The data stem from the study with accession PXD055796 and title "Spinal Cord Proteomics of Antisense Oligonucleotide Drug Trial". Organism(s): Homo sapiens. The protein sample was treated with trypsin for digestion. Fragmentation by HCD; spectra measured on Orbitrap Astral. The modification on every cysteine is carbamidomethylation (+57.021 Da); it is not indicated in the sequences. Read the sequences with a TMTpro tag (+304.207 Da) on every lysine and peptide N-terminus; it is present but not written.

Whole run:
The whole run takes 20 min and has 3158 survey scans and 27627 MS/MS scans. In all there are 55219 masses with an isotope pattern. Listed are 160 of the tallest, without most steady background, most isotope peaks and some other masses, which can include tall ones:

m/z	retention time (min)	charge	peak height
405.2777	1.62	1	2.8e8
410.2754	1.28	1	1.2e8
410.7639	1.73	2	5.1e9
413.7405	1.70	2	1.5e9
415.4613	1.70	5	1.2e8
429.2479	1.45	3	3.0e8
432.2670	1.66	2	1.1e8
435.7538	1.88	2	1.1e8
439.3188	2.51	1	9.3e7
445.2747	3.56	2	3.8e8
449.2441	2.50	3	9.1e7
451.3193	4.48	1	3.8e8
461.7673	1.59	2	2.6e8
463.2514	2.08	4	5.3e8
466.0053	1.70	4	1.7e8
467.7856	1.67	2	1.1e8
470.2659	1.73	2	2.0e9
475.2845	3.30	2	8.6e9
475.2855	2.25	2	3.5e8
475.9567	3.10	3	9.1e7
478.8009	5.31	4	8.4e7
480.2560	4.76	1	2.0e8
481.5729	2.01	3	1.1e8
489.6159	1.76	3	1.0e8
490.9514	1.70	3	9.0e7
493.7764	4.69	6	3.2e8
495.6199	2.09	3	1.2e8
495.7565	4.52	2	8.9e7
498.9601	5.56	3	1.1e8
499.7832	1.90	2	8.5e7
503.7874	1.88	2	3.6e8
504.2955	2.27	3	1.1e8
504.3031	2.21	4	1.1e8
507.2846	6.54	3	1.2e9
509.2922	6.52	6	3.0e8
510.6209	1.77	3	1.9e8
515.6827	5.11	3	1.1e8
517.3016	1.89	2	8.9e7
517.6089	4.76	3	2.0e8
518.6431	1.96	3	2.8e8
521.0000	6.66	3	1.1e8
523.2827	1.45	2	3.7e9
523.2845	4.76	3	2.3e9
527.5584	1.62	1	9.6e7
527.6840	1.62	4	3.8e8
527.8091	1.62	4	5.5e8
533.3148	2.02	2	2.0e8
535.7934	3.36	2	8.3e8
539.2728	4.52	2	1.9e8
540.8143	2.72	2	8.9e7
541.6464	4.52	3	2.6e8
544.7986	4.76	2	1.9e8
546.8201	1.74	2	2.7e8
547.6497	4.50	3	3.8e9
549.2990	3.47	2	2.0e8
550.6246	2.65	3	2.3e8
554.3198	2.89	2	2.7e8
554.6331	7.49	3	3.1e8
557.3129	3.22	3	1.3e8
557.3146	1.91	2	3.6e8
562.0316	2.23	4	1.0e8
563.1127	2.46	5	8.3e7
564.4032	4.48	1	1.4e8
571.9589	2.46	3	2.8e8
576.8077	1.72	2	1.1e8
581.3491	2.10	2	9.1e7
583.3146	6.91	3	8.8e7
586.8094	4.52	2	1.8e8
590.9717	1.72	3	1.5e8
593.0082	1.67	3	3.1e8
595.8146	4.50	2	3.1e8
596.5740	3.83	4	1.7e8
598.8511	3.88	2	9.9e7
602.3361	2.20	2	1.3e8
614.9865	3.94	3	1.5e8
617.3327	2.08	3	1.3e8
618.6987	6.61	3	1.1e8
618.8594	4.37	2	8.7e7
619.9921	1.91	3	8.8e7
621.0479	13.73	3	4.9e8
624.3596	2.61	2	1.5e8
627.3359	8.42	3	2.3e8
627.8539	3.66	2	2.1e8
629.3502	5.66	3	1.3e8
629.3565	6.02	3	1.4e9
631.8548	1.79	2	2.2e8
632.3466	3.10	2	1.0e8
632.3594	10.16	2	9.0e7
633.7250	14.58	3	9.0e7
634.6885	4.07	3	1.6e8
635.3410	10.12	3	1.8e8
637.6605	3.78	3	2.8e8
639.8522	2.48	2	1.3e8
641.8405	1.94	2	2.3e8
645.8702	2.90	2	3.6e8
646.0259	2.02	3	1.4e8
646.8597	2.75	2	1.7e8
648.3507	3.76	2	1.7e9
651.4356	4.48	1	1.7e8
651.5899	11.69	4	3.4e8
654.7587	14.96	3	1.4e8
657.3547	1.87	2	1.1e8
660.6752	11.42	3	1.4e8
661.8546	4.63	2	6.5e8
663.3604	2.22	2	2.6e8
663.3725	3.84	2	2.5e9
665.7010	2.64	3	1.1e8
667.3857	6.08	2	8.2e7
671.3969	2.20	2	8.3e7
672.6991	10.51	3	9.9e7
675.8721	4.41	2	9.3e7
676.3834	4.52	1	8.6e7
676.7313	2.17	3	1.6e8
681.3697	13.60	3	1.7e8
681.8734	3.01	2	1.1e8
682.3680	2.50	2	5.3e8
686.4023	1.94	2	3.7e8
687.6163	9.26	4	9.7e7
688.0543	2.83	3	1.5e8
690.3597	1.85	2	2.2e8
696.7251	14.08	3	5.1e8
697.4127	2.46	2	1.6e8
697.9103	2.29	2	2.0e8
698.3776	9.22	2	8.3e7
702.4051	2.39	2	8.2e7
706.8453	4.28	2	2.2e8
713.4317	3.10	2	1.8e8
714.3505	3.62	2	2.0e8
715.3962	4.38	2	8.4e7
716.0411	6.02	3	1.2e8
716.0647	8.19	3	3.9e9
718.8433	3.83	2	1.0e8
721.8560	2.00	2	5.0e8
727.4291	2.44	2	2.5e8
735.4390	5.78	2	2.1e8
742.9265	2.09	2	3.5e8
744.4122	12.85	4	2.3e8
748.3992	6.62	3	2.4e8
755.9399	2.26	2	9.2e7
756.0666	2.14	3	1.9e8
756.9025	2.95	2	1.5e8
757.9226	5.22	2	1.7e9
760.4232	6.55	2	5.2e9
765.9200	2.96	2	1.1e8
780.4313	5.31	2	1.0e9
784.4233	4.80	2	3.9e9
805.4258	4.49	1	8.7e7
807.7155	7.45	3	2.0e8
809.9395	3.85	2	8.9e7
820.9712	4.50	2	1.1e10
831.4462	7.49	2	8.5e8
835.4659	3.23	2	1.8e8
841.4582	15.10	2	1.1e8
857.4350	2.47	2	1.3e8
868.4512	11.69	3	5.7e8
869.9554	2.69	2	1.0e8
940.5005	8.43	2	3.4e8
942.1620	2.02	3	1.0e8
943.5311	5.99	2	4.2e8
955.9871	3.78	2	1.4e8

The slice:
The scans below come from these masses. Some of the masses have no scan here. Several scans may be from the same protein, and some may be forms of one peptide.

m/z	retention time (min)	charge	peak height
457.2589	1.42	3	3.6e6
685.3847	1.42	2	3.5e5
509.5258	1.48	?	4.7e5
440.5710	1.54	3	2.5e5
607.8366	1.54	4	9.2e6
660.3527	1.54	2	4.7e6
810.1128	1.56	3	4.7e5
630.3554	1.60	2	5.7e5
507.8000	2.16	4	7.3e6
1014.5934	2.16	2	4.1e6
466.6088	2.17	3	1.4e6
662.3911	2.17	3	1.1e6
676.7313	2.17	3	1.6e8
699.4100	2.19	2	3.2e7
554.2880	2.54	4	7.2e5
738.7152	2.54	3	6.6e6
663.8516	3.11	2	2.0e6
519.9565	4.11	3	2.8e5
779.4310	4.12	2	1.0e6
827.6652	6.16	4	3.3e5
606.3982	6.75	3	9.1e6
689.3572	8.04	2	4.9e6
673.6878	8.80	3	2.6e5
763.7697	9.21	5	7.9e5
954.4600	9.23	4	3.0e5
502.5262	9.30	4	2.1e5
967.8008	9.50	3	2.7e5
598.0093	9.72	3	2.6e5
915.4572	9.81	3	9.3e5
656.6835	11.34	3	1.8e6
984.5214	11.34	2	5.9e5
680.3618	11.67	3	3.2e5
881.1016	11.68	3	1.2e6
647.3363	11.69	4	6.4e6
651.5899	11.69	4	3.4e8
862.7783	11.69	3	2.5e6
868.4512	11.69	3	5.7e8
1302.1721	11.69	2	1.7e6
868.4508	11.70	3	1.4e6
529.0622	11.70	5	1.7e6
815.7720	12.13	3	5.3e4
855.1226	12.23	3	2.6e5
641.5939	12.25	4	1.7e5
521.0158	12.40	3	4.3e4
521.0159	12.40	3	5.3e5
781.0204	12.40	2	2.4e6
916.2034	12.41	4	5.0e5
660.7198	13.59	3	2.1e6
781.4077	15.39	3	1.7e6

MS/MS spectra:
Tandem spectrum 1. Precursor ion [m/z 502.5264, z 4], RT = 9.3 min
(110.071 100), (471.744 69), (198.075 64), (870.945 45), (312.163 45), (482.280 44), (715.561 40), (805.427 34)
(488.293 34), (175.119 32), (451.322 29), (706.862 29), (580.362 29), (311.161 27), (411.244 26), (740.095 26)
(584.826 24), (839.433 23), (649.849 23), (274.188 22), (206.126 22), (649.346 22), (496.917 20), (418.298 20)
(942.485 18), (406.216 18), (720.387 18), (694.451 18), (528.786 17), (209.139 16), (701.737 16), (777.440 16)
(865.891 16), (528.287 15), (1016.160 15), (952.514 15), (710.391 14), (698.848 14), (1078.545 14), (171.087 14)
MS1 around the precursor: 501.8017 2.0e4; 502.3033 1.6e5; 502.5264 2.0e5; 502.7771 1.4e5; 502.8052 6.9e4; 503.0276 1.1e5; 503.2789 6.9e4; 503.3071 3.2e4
Top hit: LEQ[+0.9840]EHLLEDIAHVR
Estimated confidence: 0.95
Alternatives: none
From: Neurofilament heavy polypeptide (NEFH, P12036)
Fragment ions: 175.119 is y1; 274.188 is y2; 411.244 is y3; 206.126 is y3++; 482.280 is y4; 710.391 is y6; 839.433 is y7; 952.514 is y8; 418.298 is b1; 805.427 is b4; 942.485 is b5; 471.744 is b5++; 528.287 is b6++; 584.826 is b7++; 649.346 is b8++; 706.862 is b9++; 110.071 is imm(H); 528.786 is b6++ isotope; 649.849 is b8++ isotope

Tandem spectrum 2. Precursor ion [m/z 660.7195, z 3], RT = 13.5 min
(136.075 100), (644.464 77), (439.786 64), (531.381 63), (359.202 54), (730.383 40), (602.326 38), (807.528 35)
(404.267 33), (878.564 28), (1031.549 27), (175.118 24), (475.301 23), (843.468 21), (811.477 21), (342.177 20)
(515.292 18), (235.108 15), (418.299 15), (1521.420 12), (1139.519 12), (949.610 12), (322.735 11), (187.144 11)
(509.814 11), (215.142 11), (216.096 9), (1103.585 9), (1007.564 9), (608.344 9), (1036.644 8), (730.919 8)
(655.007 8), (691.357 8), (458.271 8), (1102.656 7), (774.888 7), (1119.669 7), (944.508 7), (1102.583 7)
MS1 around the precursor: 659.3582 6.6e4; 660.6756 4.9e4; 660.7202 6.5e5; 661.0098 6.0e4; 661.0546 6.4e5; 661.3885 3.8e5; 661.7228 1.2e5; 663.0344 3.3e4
Top hit: LLIYAASTLQSGVPSR
Estimated confidence: 0.99
Alternatives: none
From: Immunoglobulin kappa variable 1D-8 (IGKV1D-8, A0A087WSZ0) (or a close relative)
Fragment ions: 175.118 is y1; 359.202 is y3; 458.271 is y4; 515.292 is y5; 602.326 is y6; 730.383 is y7; 843.468 is y8; 944.508 is y9; 1031.549 is y10; 1102.583 is y11; 418.299 is b1; 531.381 is b2; 644.464 is b3; 807.528 is b4; 878.564 is b5; 949.610 is b6; 342.177 is y3-NH3; 1119.669 is b8-H2O; 216.096 is int QS; 235.108 is int YA; 136.075 is imm(Y); 1103.585 is y11 isotope

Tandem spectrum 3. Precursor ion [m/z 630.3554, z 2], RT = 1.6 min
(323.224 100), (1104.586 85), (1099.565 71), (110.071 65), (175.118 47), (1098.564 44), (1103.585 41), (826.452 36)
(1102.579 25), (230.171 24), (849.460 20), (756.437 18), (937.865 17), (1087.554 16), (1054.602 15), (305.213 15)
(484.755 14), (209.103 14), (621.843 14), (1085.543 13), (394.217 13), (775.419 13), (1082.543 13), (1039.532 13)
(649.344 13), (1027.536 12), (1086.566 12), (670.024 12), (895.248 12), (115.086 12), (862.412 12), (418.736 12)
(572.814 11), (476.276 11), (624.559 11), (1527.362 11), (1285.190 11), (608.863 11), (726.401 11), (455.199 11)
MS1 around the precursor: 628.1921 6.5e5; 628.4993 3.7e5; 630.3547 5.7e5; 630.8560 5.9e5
Top hit: EGSALSHVR
Estimated confidence: 0.99
Alternatives: none
From: Protein LSM12 (LSM12, Q3MHD2)
Fragment ions: 175.118 is y1; 826.452 is y8; 649.344 is b4; 849.460 is b6; 394.217 is y3-NH3; 484.755 is b7-H2O++; 621.843 is precursor-NH3++; 110.071 is imm(H); 305.213 is tag ion

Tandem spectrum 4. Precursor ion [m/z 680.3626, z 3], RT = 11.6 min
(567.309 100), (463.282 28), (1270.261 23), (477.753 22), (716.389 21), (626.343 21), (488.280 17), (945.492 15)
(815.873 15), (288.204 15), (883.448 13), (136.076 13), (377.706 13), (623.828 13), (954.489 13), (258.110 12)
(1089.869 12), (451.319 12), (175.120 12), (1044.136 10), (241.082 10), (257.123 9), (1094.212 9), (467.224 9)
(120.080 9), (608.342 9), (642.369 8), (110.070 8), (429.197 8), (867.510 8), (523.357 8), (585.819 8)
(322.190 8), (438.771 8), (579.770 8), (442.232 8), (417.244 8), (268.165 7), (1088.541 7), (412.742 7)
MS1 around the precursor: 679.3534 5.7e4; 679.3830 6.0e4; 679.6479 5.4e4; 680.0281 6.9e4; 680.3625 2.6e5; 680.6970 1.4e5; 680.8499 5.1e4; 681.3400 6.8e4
Top hit: ASYQEAIQQLDAELR
Estimated confidence: 0.99
Alternatives: none
From: Neurofilament heavy polypeptide (NEFH, P12036)
Fragment ions: 175.120 is y1; 288.204 is y2; 417.244 is y3; 488.280 is y4; 716.389 is y6; 463.282 is b2; 626.343 is b3; 883.448 is b5; 954.489 is b6; 477.753 is y8-H2O++; 608.342 is b3-H2O; 429.197 is int LDAE; 442.232 is int QEAI; 136.076 is imm(Y)

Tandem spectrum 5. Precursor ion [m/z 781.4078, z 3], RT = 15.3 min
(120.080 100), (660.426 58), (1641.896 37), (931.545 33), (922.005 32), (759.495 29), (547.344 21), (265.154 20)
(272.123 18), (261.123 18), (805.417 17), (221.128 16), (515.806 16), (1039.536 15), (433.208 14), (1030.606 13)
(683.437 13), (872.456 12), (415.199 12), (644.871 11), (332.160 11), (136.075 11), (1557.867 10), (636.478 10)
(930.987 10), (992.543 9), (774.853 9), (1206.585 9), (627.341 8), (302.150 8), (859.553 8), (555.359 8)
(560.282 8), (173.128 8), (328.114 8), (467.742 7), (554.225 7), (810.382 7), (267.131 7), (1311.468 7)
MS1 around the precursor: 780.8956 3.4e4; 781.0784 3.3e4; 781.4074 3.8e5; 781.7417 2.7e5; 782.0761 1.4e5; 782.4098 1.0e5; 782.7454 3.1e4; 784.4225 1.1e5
Top hit: EILVGDVGQTVDDPYATFV
Estimated confidence: 0.90
Alternatives: none
From: Cofilin-1 (CFL1, P23528)
Fragment ions: 265.154 is y2; 547.344 is b2; 660.426 is b3; 759.495 is b4; 931.545 is b6; 1030.606 is b7; 261.123 is int PY; 272.123 is int VGD; 328.114 is int DDP; 332.160 is int PYA; 433.208 is int PYAT; 120.080 is imm(F); 136.075 is imm(Y)

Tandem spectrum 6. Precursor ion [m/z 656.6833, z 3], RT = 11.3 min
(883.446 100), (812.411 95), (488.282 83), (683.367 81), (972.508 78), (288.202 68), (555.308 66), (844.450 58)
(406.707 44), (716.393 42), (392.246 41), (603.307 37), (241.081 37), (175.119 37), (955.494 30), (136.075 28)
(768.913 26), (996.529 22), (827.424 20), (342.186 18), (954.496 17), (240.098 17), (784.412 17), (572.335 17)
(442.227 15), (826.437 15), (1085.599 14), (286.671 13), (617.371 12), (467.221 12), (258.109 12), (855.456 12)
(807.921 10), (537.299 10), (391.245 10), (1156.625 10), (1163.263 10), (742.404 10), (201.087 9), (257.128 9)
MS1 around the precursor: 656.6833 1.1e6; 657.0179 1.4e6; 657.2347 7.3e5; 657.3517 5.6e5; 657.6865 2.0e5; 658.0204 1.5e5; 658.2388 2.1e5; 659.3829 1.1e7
Relative to scan 4, this peptide measures about 71.04 Da lighter. Shared peaks include scan 4's y1, y2, y4 and y6. Moved by the same mass: that scan's b2 to 392.246 (b1 here), b3 to 555.308 (b2 here), b5 to 812.411 (b4 here), b6 to 883.446 (b5 here).
Top hit: SYQEAIQQLDAELR
Estimated confidence: 0.99
Alternatives: none
From: Neurofilament heavy polypeptide (NEFH, P12036)
Fragment ions: 175.119 is y1; 288.202 is y2; 488.282 is y4; 603.307 is y5; 716.393 is y6; 844.450 is y7; 972.508 is y8; 1085.599 is y9; 1156.625 is y10; 392.246 is b1; 555.308 is b2; 683.367 is b3; 812.411 is b4; 883.446 is b5; 996.529 is b6; 826.437 is y7-H2O; 827.424 is y7-NH3; 954.496 is y8-H2O; 537.299 is b2-H2O; 784.412 is a4; 855.456 is a5; 201.087 is int EA; 240.098 is int QE-H2O; 258.109 is int QE; 442.227 is int QEAI; 136.075 is imm(Y)

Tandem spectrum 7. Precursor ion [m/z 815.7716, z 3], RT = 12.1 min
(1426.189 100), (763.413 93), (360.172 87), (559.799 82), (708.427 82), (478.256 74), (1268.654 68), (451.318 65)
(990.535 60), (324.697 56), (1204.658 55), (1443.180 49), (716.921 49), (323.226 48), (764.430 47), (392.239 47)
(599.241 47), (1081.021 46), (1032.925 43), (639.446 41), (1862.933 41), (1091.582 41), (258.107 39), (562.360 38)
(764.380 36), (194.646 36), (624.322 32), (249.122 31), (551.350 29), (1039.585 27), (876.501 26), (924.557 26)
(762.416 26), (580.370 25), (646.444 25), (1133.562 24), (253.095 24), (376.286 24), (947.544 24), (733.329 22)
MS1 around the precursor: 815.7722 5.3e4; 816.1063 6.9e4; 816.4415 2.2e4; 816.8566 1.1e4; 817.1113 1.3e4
Top hit: ELTDLNQEFETLQEK
Estimated confidence: 0.90
Alternatives: none
From: Laminin subunit alpha-3 (LAMA3, Q16787)
Fragment ions: 451.318 is y1; 580.370 is y2; 708.427 is y3; 763.413 is b4; 876.501 is b5; 990.535 is b6; 562.360 is y2-H2O

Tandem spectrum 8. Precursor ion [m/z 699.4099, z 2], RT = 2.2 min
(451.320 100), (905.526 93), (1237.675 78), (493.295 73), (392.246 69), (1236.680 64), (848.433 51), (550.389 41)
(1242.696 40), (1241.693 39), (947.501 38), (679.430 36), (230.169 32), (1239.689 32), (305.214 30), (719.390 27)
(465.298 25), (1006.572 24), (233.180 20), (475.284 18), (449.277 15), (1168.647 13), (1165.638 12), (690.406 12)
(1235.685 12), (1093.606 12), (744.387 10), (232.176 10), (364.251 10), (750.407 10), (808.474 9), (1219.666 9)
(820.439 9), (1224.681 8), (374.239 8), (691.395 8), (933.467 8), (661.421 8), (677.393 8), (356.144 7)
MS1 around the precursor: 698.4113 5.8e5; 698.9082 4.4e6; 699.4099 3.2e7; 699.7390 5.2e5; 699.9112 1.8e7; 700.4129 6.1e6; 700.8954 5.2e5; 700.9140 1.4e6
Top hit: STPEEVK
Estimated confidence: 0.99
Alternatives: none
From: Cofilin-1 (CFL1, P23528)
Fragment ions: 451.320 is y1; 550.389 is y2; 679.430 is y3; 808.474 is y4; 905.526 is y5; 1006.572 is y6; 392.246 is b1; 493.295 is b2; 719.390 is b4; 848.433 is b5; 947.501 is b6; 661.421 is y3-H2O; 475.284 is b2-H2O; 364.251 is a1; 465.298 is a2; 691.395 is a4; 820.439 is a5; 690.406 is precursor-H2O++; 356.144 is int PEE; 305.214 is tag ion

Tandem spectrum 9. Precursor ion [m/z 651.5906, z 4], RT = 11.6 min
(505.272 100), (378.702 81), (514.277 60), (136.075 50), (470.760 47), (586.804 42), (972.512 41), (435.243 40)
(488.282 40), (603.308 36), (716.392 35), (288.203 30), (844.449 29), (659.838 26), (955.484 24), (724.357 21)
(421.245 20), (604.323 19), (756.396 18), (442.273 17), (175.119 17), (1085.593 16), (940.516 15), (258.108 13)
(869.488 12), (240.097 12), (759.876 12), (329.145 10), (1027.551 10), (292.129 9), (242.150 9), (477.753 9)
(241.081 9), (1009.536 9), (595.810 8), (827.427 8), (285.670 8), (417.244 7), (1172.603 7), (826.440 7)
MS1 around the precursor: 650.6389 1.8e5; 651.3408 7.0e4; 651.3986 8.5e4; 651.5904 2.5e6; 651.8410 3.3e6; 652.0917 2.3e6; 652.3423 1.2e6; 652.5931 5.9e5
Compared with scan 4, the neutral mass is about 564.27 Da heavier. The two peak together, so the shorter may have broken off the longer in the ion source. The peaks in common include that scan's y1, y2, y3, y4 and y6. Moved by the same mass: scan 4's b2 to 1027.551 (b7 here).
Top hit: HQADIASYQEAIQQLDAELR
Estimated confidence: 0.99
Alternatives: none
From: Neurofilament heavy polypeptide (NEFH, P12036)
Fragment ions: 175.119 is y1; 288.203 is y2; 417.244 is y3; 488.282 is y4; 603.308 is y5; 716.392 is y6; 844.449 is y7; 972.512 is y8; 1085.593 is y9; 442.273 is b1; 285.670 is b2++; 756.396 is b4; 378.702 is b4++; 869.488 is b5; 435.243 is b5++; 940.516 is b6; 470.760 is b6++; 1027.551 is b7; 514.277 is b7++; 595.810 is b8++; 659.838 is b9++; 724.357 is b10++; 759.876 is b11++; 826.440 is y7-H2O; 827.427 is y7-NH3; 955.484 is y8-NH3; 477.753 is y8-H2O++; 1009.536 is b7-H2O; 505.272 is b7-H2O++; 1172.603 is b8-H2O; 586.804 is b8-H2O++; 240.097 is int QE-H2O; 242.150 is int IQ; 258.108 is int QE; 292.129 is int YQ; 329.145 is int QEA; 136.075 is imm(Y)

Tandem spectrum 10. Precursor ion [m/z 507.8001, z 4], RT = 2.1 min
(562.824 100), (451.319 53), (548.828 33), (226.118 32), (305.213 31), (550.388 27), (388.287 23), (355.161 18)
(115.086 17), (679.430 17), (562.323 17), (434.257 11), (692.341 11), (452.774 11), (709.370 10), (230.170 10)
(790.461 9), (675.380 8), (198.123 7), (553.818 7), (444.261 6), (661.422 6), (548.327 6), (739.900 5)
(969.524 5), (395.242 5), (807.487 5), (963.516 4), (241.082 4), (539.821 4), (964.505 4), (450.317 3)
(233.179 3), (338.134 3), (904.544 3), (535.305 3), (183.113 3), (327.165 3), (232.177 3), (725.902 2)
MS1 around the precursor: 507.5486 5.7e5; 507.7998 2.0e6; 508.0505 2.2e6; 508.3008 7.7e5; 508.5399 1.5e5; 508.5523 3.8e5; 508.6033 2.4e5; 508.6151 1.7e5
Top hit: EEEKPQEVK
Estimated confidence: 0.99
Alternatives: none
From: Neurofilament heavy polypeptide (NEFH, P12036)
Fragment ions: 451.319 is y1; 550.388 is y2; 679.430 is y3; 807.487 is y4; 904.544 is y5; 452.774 is y5++; 434.257 is b1; 692.341 is b3; 562.824 is b4++; 675.380 is b6++; 739.900 is b7++; 661.422 is y3-H2O; 790.461 is y4-NH3; 395.242 is y4-H2O++; 444.261 is y5-NH3++; 553.818 is b4-H2O++; 535.305 is a2; 198.123 is int PQ-CO; 226.118 is int PQ; 355.161 is int PQE; 305.213 is tag ion

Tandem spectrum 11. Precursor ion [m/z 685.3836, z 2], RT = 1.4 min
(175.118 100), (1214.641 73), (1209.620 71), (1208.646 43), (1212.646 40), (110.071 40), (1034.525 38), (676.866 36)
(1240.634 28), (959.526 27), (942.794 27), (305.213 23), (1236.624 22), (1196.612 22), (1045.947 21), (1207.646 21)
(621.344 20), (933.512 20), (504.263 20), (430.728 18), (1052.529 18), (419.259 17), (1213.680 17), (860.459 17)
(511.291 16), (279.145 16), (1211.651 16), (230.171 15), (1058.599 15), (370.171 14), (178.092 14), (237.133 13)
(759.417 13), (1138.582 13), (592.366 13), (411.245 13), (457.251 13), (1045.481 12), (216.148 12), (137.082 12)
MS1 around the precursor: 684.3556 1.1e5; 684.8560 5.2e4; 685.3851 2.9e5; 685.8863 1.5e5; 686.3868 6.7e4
Top hit: NGQNAAVVHR
Estimated confidence: 0.99
Alternatives: none
From: Torsin-1A-interacting protein 1 (TOR1AIP1, Q5JTV8)
Fragment ions: 175.118 is y1; 411.245 is y3; 419.259 is b1; 860.459 is b6; 959.526 is b7; 1058.599 is b8; 676.866 is precursor-NH3++; 110.071 is imm(H); 305.213 is tag ion

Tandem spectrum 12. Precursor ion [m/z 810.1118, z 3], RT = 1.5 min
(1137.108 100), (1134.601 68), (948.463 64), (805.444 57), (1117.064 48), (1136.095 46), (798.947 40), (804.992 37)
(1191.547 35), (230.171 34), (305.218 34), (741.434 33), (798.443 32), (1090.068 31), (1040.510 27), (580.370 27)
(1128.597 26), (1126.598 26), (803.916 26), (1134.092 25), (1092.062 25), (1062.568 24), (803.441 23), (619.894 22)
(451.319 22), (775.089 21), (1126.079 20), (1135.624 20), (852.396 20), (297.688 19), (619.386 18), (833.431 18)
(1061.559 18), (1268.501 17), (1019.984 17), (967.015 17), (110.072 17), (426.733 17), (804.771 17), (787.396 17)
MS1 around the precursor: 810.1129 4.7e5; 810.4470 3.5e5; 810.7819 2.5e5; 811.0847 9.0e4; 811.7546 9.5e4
Top hit: RNEEDENKPQEK
Estimated confidence: 0.90
Alternatives: none
From: Uncharacterized protein KIAA0513 (KIAA0513, O60268)
Fragment ions: 451.319 is y1; 619.386 is y5++; 798.443 is y8++; 833.431 is b4; 948.463 is b5; 1191.547 is b7; 803.916 is b8-NH3++; 805.444 is a4; 798.947 is y8++ isotope

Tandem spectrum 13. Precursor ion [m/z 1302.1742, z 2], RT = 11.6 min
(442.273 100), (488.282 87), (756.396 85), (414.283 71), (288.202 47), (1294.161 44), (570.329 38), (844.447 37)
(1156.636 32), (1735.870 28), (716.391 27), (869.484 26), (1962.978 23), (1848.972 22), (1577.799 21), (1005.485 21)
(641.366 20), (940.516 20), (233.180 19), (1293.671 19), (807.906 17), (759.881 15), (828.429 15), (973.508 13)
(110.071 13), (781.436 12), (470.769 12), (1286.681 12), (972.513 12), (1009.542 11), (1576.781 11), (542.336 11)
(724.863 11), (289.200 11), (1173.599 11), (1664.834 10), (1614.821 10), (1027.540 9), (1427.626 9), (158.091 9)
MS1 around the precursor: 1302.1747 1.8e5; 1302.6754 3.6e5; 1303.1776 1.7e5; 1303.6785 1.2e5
Same neutral mass as scan 9, at another charge and at about the same time. Recurring here: that scan's b6, b7, b11++, y2, y4, y6, y7 and y8.
Top hit: HQADIASYQEAIQQLDAELR
Estimated confidence: 0.99
Alternatives: none
From: Neurofilament heavy polypeptide (NEFH, P12036)
Fragment ions: 288.202 is y2; 488.282 is y4; 716.391 is y6; 844.447 is y7; 972.513 is y8; 1156.636 is y10; 1576.781 is y13; 1962.978 is y17; 442.273 is b1; 570.329 is b2; 641.366 is b3; 756.396 is b4; 869.484 is b5; 940.516 is b6; 1027.540 is b7; 759.881 is b11++; 158.091 is y1-NH3; 1009.542 is b7-H2O; 1173.599 is b8-NH3; 1614.821 is b12-NH3; 807.906 is b12-NH3++; 414.283 is a1; 542.336 is a2; 1293.671 is precursor-NH3++; 110.071 is imm(H); 973.508 is y8 isotope

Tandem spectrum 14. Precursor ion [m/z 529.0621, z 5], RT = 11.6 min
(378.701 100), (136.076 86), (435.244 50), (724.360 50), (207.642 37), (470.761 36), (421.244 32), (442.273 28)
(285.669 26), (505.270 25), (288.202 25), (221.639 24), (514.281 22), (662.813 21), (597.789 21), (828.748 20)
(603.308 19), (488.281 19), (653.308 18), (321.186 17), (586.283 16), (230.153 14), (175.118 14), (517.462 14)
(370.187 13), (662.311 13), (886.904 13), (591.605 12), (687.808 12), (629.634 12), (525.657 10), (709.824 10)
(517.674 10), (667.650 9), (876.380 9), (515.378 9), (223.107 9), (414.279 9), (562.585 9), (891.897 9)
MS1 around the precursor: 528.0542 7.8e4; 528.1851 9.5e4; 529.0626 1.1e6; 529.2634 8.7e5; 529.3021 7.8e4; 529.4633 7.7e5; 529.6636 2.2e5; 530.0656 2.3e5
Compared with scan 13, this peptide measures about 37.94 Da heavier. Shared peaks include that scan's b1, y2 and y4.
Top hit: HQADIASYQEAIQQLDAELR with a calcium ion in place of two protons (+37.947 Da) (unlocalised)
Estimated confidence: 0.90
Alternatives: none
From: Neurofilament heavy polypeptide (NEFH, P12036)
Fragment ions: 175.118 is y1; 288.202 is y2; 488.281 is y4; 597.789 is y10++; 662.311 is y11++; 886.904 is y15++; 442.273 is b1; 221.639 is b1++; 285.669 is b2++; 321.186 is b3++; 378.701 is b4++; 435.244 is b5++; 470.761 is b6++; 514.281 is b7++; 724.360 is b10++; 653.308 is y11-H2O++; 370.187 is b4-NH3++; 505.270 is b7-H2O++; 414.279 is a1; 525.657 is precursor-NH3^5; 136.076 is imm(Y)

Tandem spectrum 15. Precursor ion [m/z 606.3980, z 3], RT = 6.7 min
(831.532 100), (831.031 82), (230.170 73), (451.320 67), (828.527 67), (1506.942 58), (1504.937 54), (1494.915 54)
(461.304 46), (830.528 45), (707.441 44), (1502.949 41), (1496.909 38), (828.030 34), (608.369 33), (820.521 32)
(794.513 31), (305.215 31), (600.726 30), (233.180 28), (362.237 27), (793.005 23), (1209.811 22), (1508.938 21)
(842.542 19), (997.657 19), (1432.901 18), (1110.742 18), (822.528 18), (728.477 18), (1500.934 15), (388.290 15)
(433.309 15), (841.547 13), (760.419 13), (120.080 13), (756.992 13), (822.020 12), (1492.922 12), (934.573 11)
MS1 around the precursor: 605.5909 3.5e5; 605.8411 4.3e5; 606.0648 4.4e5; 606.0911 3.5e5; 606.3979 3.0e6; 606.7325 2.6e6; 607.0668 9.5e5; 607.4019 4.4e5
Top hit: GVFVLNKK
Estimated confidence: 0.99
Alternatives: none
From: Complement C3 (C3, P01024)
Fragment ions: 451.320 is y1; 997.657 is y3; 1110.742 is y4; 1209.811 is y5; 728.477 is y7++; 362.237 is b1; 461.304 is b2; 608.369 is b3; 707.441 is b4; 820.521 is b5; 934.573 is b6; 433.309 is a2; 600.726 is precursor-NH3+++; 120.080 is imm(F); 305.215 is tag ion

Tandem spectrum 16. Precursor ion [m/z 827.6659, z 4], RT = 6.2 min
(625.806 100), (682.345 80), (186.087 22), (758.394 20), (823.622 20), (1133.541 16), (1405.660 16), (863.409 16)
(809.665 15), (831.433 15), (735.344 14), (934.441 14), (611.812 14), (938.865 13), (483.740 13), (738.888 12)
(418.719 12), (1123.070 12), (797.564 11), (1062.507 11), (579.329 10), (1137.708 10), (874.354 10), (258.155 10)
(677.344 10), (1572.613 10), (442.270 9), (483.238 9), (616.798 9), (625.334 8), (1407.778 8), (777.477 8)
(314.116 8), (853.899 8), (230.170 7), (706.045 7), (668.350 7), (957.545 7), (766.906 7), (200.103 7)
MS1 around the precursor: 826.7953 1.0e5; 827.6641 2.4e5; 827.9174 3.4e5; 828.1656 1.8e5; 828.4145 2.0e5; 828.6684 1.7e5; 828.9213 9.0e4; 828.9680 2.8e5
Top hit: HHQEEVGELLGQIQGSGAAQAQMQAETR
Estimated confidence: 0.99
Alternatives: none
From: Neurofilament heavy polypeptide (NEFH, P12036)
Fragment ions: 735.344 is y6; 863.409 is y7; 934.441 is y8; 1062.507 is y9; 1133.541 is y10; 1405.660 is y14; 442.270 is b1; 579.329 is b2; 418.719 is b4++; 483.238 is b5++; 625.806 is b8++; 682.345 is b9++; 738.888 is b10++; 831.433 is b12++; 258.155 is y2-H2O; 616.798 is b8-H2O++; 758.394 is b11-H2O++; 186.087 is int GQ; 200.103 is int AQ

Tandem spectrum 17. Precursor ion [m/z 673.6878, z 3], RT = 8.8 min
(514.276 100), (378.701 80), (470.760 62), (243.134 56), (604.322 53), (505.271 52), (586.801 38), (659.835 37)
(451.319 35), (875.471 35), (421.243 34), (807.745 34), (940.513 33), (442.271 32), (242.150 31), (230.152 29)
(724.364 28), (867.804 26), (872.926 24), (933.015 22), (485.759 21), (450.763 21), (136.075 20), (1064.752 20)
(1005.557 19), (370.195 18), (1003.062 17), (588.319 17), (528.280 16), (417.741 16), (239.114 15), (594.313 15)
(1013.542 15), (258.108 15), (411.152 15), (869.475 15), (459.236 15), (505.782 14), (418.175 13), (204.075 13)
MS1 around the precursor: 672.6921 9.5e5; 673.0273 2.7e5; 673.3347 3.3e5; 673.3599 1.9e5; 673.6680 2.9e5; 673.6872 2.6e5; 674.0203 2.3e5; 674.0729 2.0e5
Relative to scan 9, the neutral mass is about 584.29 Da lighter. Shared peaks include scan 9's b1, b4++, b5, b6, b6++, b7++, b9++ and b10++.
Top hit: HQADIASYQEAIQQL
Estimated confidence: 0.99
Alternatives: none
From: Neurofilament heavy polypeptide (NEFH, P12036)
Fragment ions: 442.271 is b1; 378.701 is b4++; 869.475 is b5; 940.513 is b6; 470.760 is b6++; 514.276 is b7++; 659.835 is b9++; 724.364 is b10++; 242.150 is y2-H2O; 243.134 is y2-NH3; 505.271 is b7-H2O++; 586.801 is b8-H2O++; 258.108 is int QE; 136.075 is imm(Y)

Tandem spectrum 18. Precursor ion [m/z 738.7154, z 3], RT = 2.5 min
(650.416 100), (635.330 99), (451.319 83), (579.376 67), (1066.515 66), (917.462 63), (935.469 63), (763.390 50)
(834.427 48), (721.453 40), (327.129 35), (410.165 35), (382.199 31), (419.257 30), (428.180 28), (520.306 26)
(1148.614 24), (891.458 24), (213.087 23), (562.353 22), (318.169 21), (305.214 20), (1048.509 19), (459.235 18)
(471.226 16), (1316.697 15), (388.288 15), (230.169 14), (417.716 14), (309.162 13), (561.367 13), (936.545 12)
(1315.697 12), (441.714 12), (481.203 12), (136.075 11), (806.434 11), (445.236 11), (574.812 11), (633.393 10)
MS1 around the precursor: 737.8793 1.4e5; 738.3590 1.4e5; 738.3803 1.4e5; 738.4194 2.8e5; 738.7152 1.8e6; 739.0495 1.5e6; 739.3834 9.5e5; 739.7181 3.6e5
Top hit: NTDQATMPDNTAAQK
Estimated confidence: 0.99
Alternatives: none
From: Myosin-14 (MYH14, Q7Z406)
Fragment ions: 451.319 is y1; 579.376 is y2; 650.416 is y3; 721.453 is y4; 936.545 is y6; 1148.614 is y8; 574.812 is y8++; 419.257 is b1; 520.306 is b2; 635.330 is b3; 763.390 is b4; 834.427 is b5; 935.469 is b6; 1066.515 is b7; 561.367 is y2-H2O; 562.353 is y2-NH3; 633.393 is y3-NH3; 917.462 is b6-H2O; 1048.509 is b7-H2O; 806.434 is a5; 213.087 is int PD; 327.129 is int PDN; 428.180 is int PDNT; 305.214 is tag ion

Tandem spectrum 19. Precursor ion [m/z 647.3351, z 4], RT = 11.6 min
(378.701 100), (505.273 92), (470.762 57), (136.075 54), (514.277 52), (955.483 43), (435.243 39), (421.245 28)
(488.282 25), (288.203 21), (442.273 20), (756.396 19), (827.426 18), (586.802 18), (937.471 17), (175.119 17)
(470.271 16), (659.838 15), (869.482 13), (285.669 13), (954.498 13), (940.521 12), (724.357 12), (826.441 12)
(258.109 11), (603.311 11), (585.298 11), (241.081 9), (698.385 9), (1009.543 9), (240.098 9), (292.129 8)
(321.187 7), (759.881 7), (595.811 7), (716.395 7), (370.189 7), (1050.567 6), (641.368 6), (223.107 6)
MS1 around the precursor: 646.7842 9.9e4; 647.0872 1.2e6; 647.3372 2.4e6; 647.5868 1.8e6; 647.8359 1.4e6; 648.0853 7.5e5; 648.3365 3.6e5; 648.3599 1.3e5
Relative to scan 9, this peptide measures about 17.02 Da lighter. Recurring here: that scan's b9++, b10++, b11++, y1, y2, y4, y5 and y6. Shifted by that mass: that scan's y8 to 955.483.
Top hit: HQADIASYQEAIQ[-17.0265]QLDAELR
Estimated confidence: 0.50
Alternatives: HQADIASYQEAIQQ[-17.0265]LDAELR 0.25; something else 0.25
The fragments leave the site open.
From: Neurofilament heavy polypeptide (NEFH, P12036), if the peptide is right
Fragment ions for the leading candidate: 175.119 is y1; 288.203 is y2; 488.282 is y4; 603.311 is y5; 716.395 is y6; 955.483 is y8; 442.273 is b1; 285.669 is b2++; 641.368 is b3; 321.187 is b3++; 756.396 is b4; 378.701 is b4++; 869.482 is b5; 435.243 is b5++; 940.521 is b6; 470.762 is b6++; 514.277 is b7++; 595.811 is b8++; 659.838 is b9++; 724.357 is b10++; 759.881 is b11++; 470.271 is y4-H2O; 585.298 is y5-H2O; 698.385 is y6-H2O; 826.441 is y7-H2O; 827.426 is y7-NH3; 937.471 is y8-H2O; 370.189 is b4-NH3++; 1009.543 is b7-H2O; 505.273 is b7-H2O++; 586.802 is b8-H2O++; 240.098 is int Q[-17.0265]Q; 258.109 is int QE; 292.129 is int YQ; 136.075 is imm(Y)

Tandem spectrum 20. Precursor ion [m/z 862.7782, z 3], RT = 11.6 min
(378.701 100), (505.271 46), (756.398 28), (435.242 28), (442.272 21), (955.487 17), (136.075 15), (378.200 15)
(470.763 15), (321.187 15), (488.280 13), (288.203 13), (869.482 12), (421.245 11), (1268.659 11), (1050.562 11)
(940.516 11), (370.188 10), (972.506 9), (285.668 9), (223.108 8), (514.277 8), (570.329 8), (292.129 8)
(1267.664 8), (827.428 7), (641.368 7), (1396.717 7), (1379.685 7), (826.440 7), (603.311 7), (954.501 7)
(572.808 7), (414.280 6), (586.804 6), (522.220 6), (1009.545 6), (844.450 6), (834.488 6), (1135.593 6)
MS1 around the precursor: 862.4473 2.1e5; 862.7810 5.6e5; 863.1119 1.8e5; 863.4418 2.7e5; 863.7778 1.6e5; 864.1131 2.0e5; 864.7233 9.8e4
Top hit: no reliable match

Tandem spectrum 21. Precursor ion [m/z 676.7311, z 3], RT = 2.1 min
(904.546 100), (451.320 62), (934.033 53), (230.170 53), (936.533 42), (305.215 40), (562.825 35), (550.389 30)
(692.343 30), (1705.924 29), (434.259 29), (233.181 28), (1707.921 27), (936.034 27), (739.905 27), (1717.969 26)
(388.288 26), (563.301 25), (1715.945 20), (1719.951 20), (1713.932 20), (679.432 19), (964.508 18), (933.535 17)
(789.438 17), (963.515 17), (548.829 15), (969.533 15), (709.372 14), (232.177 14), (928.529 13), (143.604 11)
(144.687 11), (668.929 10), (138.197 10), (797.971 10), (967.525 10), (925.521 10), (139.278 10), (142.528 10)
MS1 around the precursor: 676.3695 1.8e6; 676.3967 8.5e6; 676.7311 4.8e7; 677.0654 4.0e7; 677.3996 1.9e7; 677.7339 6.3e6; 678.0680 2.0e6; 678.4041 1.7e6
Same neutral mass as scan 10, in a different charge state and at about the same time. The peaks in common include that scan's b1, b3, b4++, b7++, y1, y2, y3 and y5.
Top hit: EEEKPQEVK
Estimated confidence: 0.99
Alternatives: none
From: Neurofilament heavy polypeptide (NEFH, P12036)
Fragment ions: 451.320 is y1; 550.389 is y2; 679.432 is y3; 904.546 is y5; 668.929 is y6++; 797.971 is y8++; 434.259 is b1; 563.301 is b2; 692.343 is b3; 562.825 is b4++; 739.905 is b7++; 789.438 is b8++; 305.215 is tag ion

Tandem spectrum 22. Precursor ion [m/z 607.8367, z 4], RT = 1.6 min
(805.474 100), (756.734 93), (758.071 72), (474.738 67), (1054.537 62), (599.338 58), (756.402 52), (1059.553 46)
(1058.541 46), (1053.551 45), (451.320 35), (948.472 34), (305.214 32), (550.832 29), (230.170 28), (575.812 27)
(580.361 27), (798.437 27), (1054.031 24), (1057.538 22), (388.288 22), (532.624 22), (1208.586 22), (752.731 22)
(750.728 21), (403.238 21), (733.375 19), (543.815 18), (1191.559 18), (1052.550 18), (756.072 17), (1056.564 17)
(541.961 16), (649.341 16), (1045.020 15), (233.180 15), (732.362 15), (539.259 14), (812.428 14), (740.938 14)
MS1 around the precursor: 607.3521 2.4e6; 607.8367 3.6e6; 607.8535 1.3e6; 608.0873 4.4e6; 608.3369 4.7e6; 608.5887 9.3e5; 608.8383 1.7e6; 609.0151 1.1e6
The same neutral mass as scan 12, in a different charge state and at about the same time. The peaks in common include that scan's b5, b7, y1 and y8++.
Top hit: RNEEDENKPQEK
Estimated confidence: 0.99
Alternatives: none
From: Uncharacterized protein KIAA0513 (KIAA0513, O60268)
Fragment ions: 451.320 is y1; 580.361 is y2; 805.474 is y4; 403.238 is y4++; 740.938 is y7++; 798.437 is y8++; 532.624 is y8+++; 948.472 is b5; 474.738 is b5++; 539.259 is b6++; 1191.559 is b7; 812.428 is b8++; 541.961 is b8+++; 305.214 is tag ion

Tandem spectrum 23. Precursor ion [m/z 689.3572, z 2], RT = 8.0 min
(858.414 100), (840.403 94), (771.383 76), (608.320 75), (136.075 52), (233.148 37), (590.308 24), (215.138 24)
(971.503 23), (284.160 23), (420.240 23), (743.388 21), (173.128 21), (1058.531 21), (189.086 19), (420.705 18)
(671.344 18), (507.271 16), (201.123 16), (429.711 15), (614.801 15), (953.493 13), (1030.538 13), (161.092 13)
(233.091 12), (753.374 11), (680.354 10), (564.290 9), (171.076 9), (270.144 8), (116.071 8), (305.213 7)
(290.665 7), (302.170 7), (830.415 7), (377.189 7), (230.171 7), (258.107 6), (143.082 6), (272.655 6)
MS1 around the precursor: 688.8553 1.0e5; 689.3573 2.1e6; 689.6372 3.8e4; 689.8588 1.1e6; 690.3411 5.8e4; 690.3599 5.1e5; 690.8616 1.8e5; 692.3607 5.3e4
Top hit: DSTYSLSSTL
Estimated confidence: 0.99
Alternatives: none
From: Immunoglobulin kappa constant (IGKC, P01834) (or a close relative)
Fragment ions: 233.148 is y2; 420.240 is b1; 507.271 is b2; 608.320 is b3; 771.383 is b4; 858.414 is b5; 971.503 is b6; 1058.531 is b7; 215.138 is y2-H2O; 302.170 is y3-H2O; 590.308 is b3-H2O; 753.374 is b4-H2O; 840.403 is b5-H2O; 953.493 is b6-H2O; 743.388 is a4; 830.415 is a5; 1030.538 is a7; 680.354 is precursor-H2O++; 161.092 is int ST-CO; 171.076 is int ST-H2O; 173.128 is int SL-CO; 189.086 is int ST; 201.123 is int SL; 136.075 is imm(Y); 305.213 is tag ion

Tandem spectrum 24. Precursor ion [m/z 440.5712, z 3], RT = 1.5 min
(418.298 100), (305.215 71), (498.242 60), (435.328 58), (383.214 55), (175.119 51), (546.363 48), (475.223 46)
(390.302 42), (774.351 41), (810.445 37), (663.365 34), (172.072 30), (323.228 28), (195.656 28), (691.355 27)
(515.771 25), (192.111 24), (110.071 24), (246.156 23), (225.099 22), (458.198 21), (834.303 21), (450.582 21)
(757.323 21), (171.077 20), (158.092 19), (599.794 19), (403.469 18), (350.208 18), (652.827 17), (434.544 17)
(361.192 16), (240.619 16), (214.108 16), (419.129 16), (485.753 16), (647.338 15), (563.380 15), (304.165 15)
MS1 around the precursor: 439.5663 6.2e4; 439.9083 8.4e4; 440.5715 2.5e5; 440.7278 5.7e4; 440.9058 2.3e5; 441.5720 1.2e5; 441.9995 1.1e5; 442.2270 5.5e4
Top hit: LQNGQNGER
Estimated confidence: 0.99
Alternatives: none
From: Secretogranin-2 (SCG2, P13521)
Fragment ions: 175.119 is y1; 304.165 is y2; 475.223 is y4; 774.351 is y7; 418.298 is b1; 546.363 is b2; 158.092 is y1-NH3; 458.198 is y4-NH3; 757.323 is y7-NH3; 390.302 is a1; 305.215 is tag ion

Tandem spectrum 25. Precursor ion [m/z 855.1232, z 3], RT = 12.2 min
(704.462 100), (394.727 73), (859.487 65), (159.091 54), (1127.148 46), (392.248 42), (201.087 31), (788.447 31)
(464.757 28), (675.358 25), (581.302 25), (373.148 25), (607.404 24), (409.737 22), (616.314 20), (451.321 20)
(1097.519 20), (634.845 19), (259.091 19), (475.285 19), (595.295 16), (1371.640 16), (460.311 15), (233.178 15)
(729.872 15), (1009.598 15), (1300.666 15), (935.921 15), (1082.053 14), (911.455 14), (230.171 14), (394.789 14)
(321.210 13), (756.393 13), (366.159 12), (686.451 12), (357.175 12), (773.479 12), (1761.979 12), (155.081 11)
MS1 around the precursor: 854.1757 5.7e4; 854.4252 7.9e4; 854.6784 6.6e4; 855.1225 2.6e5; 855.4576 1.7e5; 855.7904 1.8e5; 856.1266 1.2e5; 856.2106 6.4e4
Top hit: SPGELAWDAAEEAEVPGVK
Estimated confidence: 0.90
Alternatives: none
From: Chloride intracellular channel protein 6 (CLIC6, Q96NY7)
Fragment ions: 451.321 is y1; 607.404 is y3; 704.462 is y4; 392.248 is b1; 675.358 is b4; 788.447 is b5; 859.487 is b6; 686.451 is y4-H2O; 373.148 is int AWD; 159.091 is imm(W)

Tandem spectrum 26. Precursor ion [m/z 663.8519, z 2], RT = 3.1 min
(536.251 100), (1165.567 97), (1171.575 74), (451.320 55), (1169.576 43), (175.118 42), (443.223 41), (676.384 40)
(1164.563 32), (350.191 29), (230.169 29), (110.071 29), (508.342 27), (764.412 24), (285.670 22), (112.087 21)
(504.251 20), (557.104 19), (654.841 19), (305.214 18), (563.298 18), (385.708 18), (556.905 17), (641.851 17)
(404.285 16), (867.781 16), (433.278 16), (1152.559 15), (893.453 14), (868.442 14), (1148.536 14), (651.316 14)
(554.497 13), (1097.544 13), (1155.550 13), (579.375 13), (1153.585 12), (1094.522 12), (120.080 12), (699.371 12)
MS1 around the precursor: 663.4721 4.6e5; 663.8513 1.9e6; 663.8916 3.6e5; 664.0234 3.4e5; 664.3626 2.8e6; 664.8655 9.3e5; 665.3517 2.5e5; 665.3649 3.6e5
Top hit: EEIFSQNR
Estimated confidence: 0.99
Alternatives: none
From: Myosin-14 (MYH14, Q7Z406)
Fragment ions: 175.118 is y1; 504.251 is y4; 651.316 is y5; 764.412 is y6; 893.453 is y7; 563.298 is b2; 676.384 is b3; 654.841 is precursor-H2O++; 112.087 is imm(R-NH3); 120.080 is imm(F); 305.214 is tag ion

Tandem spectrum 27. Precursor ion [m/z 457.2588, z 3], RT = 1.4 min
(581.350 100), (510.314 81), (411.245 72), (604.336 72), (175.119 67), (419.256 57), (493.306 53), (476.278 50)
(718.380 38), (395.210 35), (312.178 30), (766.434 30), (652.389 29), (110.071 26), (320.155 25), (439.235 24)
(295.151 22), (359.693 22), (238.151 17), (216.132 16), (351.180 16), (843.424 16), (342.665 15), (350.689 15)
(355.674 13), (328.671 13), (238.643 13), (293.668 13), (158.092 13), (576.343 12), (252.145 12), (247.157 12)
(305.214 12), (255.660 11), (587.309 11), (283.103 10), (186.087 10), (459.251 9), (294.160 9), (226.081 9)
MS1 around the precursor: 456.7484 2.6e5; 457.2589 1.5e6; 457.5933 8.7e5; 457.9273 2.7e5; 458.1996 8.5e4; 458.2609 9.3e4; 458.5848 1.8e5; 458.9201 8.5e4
The same neutral mass as scan 11, at another charge and at about the same time. Shared peaks include that scan's b1, y1 and y3.
Top hit: NGQNAAVVHR
Estimated confidence: 0.99
Alternatives: none
From: Torsin-1A-interacting protein 1 (TOR1AIP1, Q5JTV8)
Fragment ions: 175.119 is y1; 312.178 is y2; 411.245 is y3; 510.314 is y4; 255.660 is y4++; 581.350 is y5; 652.389 is y6; 766.434 is y7; 419.256 is b1; 476.278 is b2; 604.336 is b3; 718.380 is b4; 158.092 is y1-NH3; 295.151 is y2-NH3; 439.235 is y8-NH3++; 459.251 is b2-NH3; 587.309 is b3-NH3; 843.424 is b6-NH3; 576.343 is a3; 186.087 is int GQ; 110.071 is imm(H); 305.214 is tag ion

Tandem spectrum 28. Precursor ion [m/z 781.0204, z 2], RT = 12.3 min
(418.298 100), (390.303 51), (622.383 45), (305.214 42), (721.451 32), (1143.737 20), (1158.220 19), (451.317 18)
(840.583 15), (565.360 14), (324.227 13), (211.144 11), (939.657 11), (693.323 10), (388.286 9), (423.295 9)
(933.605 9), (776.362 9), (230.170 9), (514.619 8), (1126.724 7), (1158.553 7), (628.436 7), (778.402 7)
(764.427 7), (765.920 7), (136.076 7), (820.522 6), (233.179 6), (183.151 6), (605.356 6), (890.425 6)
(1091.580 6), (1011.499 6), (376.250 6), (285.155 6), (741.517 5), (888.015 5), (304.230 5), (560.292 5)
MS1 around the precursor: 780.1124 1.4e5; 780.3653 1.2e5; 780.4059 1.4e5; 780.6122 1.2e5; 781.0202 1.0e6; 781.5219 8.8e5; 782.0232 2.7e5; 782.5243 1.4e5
Top hit: IPLLVVGNK
Estimated confidence: 0.99
Alternatives: none
From: Ras-related protein Ral-B (RALB, P11234)
Fragment ions: 451.317 is y1; 565.360 is y2; 622.383 is y3; 721.451 is y4; 820.522 is y5; 933.605 is y6; 1143.737 is y8; 418.298 is b1; 628.436 is b3; 741.517 is b4; 840.583 is b5; 939.657 is b6; 605.356 is y3-NH3; 1126.724 is y8-NH3; 390.303 is a1; 183.151 is int PL-CO; 211.144 is int PL; 324.227 is int PLL; 423.295 is int PLLV; 305.214 is tag ion

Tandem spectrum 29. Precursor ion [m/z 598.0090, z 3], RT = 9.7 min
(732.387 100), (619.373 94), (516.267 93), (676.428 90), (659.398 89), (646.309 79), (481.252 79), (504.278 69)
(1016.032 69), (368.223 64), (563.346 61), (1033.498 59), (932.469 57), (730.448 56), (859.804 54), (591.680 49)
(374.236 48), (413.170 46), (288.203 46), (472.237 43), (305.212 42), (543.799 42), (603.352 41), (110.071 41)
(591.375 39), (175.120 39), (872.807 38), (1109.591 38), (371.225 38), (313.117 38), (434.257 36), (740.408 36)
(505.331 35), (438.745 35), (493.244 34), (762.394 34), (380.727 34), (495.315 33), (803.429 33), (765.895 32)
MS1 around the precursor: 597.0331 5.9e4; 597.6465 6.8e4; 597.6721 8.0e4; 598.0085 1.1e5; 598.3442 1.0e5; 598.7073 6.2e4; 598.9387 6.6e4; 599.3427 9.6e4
Top hit: TR[+0.9840]LALEAEVSELR
Estimated confidence: 0.90
Alternatives: none
From: Myosin-14 (MYH14, Q7Z406)
Fragment ions: 175.120 is y1; 288.203 is y2; 504.278 is y4; 603.352 is y5; 732.387 is y6; 803.429 is y7; 932.469 is y8; 563.346 is b2; 676.428 is b3; 374.236 is b4++; 659.398 is b3-NH3; 730.448 is b4-NH3; 305.212 is tag ion

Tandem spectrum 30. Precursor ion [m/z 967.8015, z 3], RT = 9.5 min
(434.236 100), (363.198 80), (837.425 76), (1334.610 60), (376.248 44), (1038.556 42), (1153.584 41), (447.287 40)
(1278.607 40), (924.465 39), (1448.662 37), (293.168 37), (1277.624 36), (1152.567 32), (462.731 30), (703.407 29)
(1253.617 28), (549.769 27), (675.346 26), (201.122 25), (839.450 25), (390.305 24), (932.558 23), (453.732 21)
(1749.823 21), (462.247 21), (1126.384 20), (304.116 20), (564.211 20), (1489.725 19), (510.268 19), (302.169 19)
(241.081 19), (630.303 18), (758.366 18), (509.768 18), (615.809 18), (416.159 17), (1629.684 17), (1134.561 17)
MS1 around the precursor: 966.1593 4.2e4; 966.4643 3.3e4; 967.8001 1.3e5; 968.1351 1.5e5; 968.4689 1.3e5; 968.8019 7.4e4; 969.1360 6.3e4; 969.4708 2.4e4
Top hit: AASSTDSLDTLSNGPEGCMVAVATSR
Estimated confidence: 0.90
Alternatives: none
From: Neurofilament heavy polypeptide (NEFH, P12036)
Fragment ions: 363.198 is y3; 434.236 is y4; 703.407 is y7; 1334.610 is y13; 1448.662 is y14; 1749.823 is y17; 376.248 is b1; 447.287 is b2; 837.425 is b6; 924.465 is b7; 1152.567 is b9; 1253.617 is b10; 1134.561 is b9-H2O; 201.122 is int SL; 302.169 is int TLS; 304.116 is int STD

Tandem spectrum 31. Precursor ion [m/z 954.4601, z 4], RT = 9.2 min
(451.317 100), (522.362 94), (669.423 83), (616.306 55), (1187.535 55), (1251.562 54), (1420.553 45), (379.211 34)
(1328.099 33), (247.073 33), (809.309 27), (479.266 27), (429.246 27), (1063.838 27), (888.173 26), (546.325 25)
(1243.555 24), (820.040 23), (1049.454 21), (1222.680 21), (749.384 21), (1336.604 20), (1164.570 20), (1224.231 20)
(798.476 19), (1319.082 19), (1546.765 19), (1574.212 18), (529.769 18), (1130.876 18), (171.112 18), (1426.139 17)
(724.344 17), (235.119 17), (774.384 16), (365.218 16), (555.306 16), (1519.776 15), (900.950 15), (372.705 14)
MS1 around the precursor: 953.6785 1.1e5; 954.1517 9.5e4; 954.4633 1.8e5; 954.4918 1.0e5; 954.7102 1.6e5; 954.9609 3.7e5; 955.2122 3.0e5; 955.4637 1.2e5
Top hit: HSVEVTNCFSVPHNESEDEVAVDMEFAK
Estimated confidence: 0.90
Alternatives: none
From: Eukaryotic translation initiation factor 3 subunit F (EIF3F, O00303)
Fragment ions: 451.317 is y1; 522.362 is y2; 669.423 is y3; 798.476 is y4; 379.211 is b4++; 479.266 is b6++; 616.306 is b8++; 1251.562 is b19++; 1336.604 is b21++; 1049.454 is b25+++; 724.344 is b10-H2O++; 1546.765 is b11-H2O; 774.384 is b11-NH3++; 1328.099 is b21-NH3++; 171.112 is int VA; 235.119 is int PH; 247.073 is int DM

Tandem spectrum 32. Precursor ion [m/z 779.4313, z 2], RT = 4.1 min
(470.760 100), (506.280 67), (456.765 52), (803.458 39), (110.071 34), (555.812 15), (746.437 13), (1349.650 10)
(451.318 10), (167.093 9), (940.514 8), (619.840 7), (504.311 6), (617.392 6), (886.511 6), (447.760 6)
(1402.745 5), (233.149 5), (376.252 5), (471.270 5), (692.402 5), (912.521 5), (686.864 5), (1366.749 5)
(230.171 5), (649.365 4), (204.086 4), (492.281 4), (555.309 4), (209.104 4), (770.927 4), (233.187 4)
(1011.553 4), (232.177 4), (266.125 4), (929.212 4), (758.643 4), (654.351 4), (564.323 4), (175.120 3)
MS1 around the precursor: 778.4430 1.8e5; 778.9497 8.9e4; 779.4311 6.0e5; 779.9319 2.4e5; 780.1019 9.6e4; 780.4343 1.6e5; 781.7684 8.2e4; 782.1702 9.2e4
Top hit: AQLEGHAVQSTL
Estimated confidence: 0.99
Alternatives: none
From: Neurofilament heavy polypeptide (NEFH, P12036)
Fragment ions: 233.149 is y2; 376.252 is b1; 504.311 is b2; 617.392 is b3; 746.437 is b4; 803.458 is b5; 940.514 is b6; 470.760 is b6++; 1011.553 is b7; 506.280 is b7++; 555.812 is b8++; 619.840 is b9++; 654.351 is b10-H2O++; 912.521 is a6; 770.927 is precursor-NH3++; 209.104 is int HA; 266.125 is int GHA; 110.071 is imm(H)

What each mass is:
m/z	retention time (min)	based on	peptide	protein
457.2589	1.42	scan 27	NGQNAAVVHR	TOR1AIP1
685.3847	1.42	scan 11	NGQNAAVVHR	TOR1AIP1
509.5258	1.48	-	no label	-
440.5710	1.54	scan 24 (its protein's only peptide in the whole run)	LQNGQNGER	SCG2 (rests on one peptide)
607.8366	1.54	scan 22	RNEEDENKPQEK	KIAA0513
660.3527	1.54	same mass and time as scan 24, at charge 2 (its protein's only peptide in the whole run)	LQNGQNGER	SCG2 (rests on one peptide)
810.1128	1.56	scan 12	RNEEDENKPQEK	KIAA0513
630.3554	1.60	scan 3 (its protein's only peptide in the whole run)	EGSALSHVR	LSM12 (rests on one peptide)
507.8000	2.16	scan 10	EEEKPQEVK	NEFH
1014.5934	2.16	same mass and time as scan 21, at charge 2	EEEKPQEVK	NEFH
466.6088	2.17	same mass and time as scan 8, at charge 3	STPEEVK	CFL1
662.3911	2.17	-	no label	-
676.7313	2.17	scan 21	EEEKPQEVK	NEFH
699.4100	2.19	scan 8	STPEEVK	CFL1
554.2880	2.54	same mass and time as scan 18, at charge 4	NTDQATMPDNTAAQK	MYH14
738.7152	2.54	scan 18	NTDQATMPDNTAAQK	MYH14
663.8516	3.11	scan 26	EEIFSQNR	MYH14
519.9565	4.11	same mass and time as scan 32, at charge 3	AQLEGHAVQSTL	NEFH
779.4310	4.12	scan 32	AQLEGHAVQSTL	NEFH
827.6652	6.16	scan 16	HHQEEVGELLGQIQGSGAAQAQMQAETR	NEFH
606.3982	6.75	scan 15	GVFVLNKK	C3
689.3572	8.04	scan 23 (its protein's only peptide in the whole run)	DSTYSLSSTL	IGKC (or a close relative) (rests on one peptide)
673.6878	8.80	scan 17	HQADIASYQEAIQQL	NEFH
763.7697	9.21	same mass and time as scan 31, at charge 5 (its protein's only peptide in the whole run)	HSVEVTNCFSVPHNESEDEVAVDMEFAK	EIF3F (rests on one peptide)
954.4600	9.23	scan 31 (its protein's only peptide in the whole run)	HSVEVTNCFSVPHNESEDEVAVDMEFAK	EIF3F (rests on one peptide)
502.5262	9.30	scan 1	LEQ[+0.9840]EHLLEDIAHVR	NEFH
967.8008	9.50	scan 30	AASSTDSLDTLSNGPEGCMVAVATSR	NEFH
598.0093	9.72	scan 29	TR[+0.9840]LALEAEVSELR	MYH14
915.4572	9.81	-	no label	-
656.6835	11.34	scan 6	SYQEAIQQLDAELR	NEFH
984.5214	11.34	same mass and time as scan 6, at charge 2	SYQEAIQQLDAELR	NEFH
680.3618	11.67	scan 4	ASYQEAIQQLDAELR	NEFH
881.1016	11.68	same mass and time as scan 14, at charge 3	HQADIASYQEAIQQLDAELR, carrying a calcium ion in place of two protons (+37.947 Da) at an undetermined site	NEFH
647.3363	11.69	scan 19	HQADIASYQEAIQ[-17.0265]QLDAELR (uncertain)	NEFH, if the peptide is right
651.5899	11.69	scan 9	HQADIASYQEAIQQLDAELR	NEFH
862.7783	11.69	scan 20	no label	-
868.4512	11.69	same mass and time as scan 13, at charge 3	HQADIASYQEAIQQLDAELR	NEFH
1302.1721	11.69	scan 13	HQADIASYQEAIQQLDAELR	NEFH
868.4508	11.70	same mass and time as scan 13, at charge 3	HQADIASYQEAIQQLDAELR	NEFH
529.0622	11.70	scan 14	HQADIASYQEAIQQLDAELR + a calcium ion in place of two protons (+37.947 Da) (site open)	NEFH
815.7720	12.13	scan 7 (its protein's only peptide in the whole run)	ELTDLNQEFETLQEK	LAMA3 (rests on one peptide)
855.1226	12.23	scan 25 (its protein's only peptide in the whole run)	SPGELAWDAAEEAEVPGVK	CLIC6 (rests on one peptide)
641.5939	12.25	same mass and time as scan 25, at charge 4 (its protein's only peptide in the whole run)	SPGELAWDAAEEAEVPGVK	CLIC6 (rests on one peptide)
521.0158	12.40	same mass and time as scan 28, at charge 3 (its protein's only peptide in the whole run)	IPLLVVGNK	RALB (rests on one peptide)
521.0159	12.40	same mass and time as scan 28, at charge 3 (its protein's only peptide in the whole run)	IPLLVVGNK	RALB (rests on one peptide)
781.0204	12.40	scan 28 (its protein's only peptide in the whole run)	IPLLVVGNK	RALB (rests on one peptide)
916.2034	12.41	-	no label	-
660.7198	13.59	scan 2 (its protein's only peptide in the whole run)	LLIYAASTLQSGVPSR	IGKV1D-8 (or a close relative) (rests on one peptide)
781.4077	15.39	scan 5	EILVGDVGQTVDDPYATFV	CFL1

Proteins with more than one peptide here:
- Scans 1, 4, 6, 9, 10, 13, 14, 16, 17, 21, 30 and 32: 9 peptides of Neurofilament heavy polypeptide (NEFH, P12036). These scans cover residues 70-95, 169-182, 233-260, 276-287, 353-372 and 826-834 of its 1020 residues. Scan 19 may belong here too.
- Scans 5 and 8: 2 peptides of Cofilin-1 (CFL1, P23528). These scans cover residues 24-30 and 54-72 of its 166 residues.
- Scans 18, 26 and 29: 3 peptides of Myosin-14 (MYH14, Q7Z406). These scans cover residues 385-399, 1242-1254 and 1686-1693 of its 1995 residues.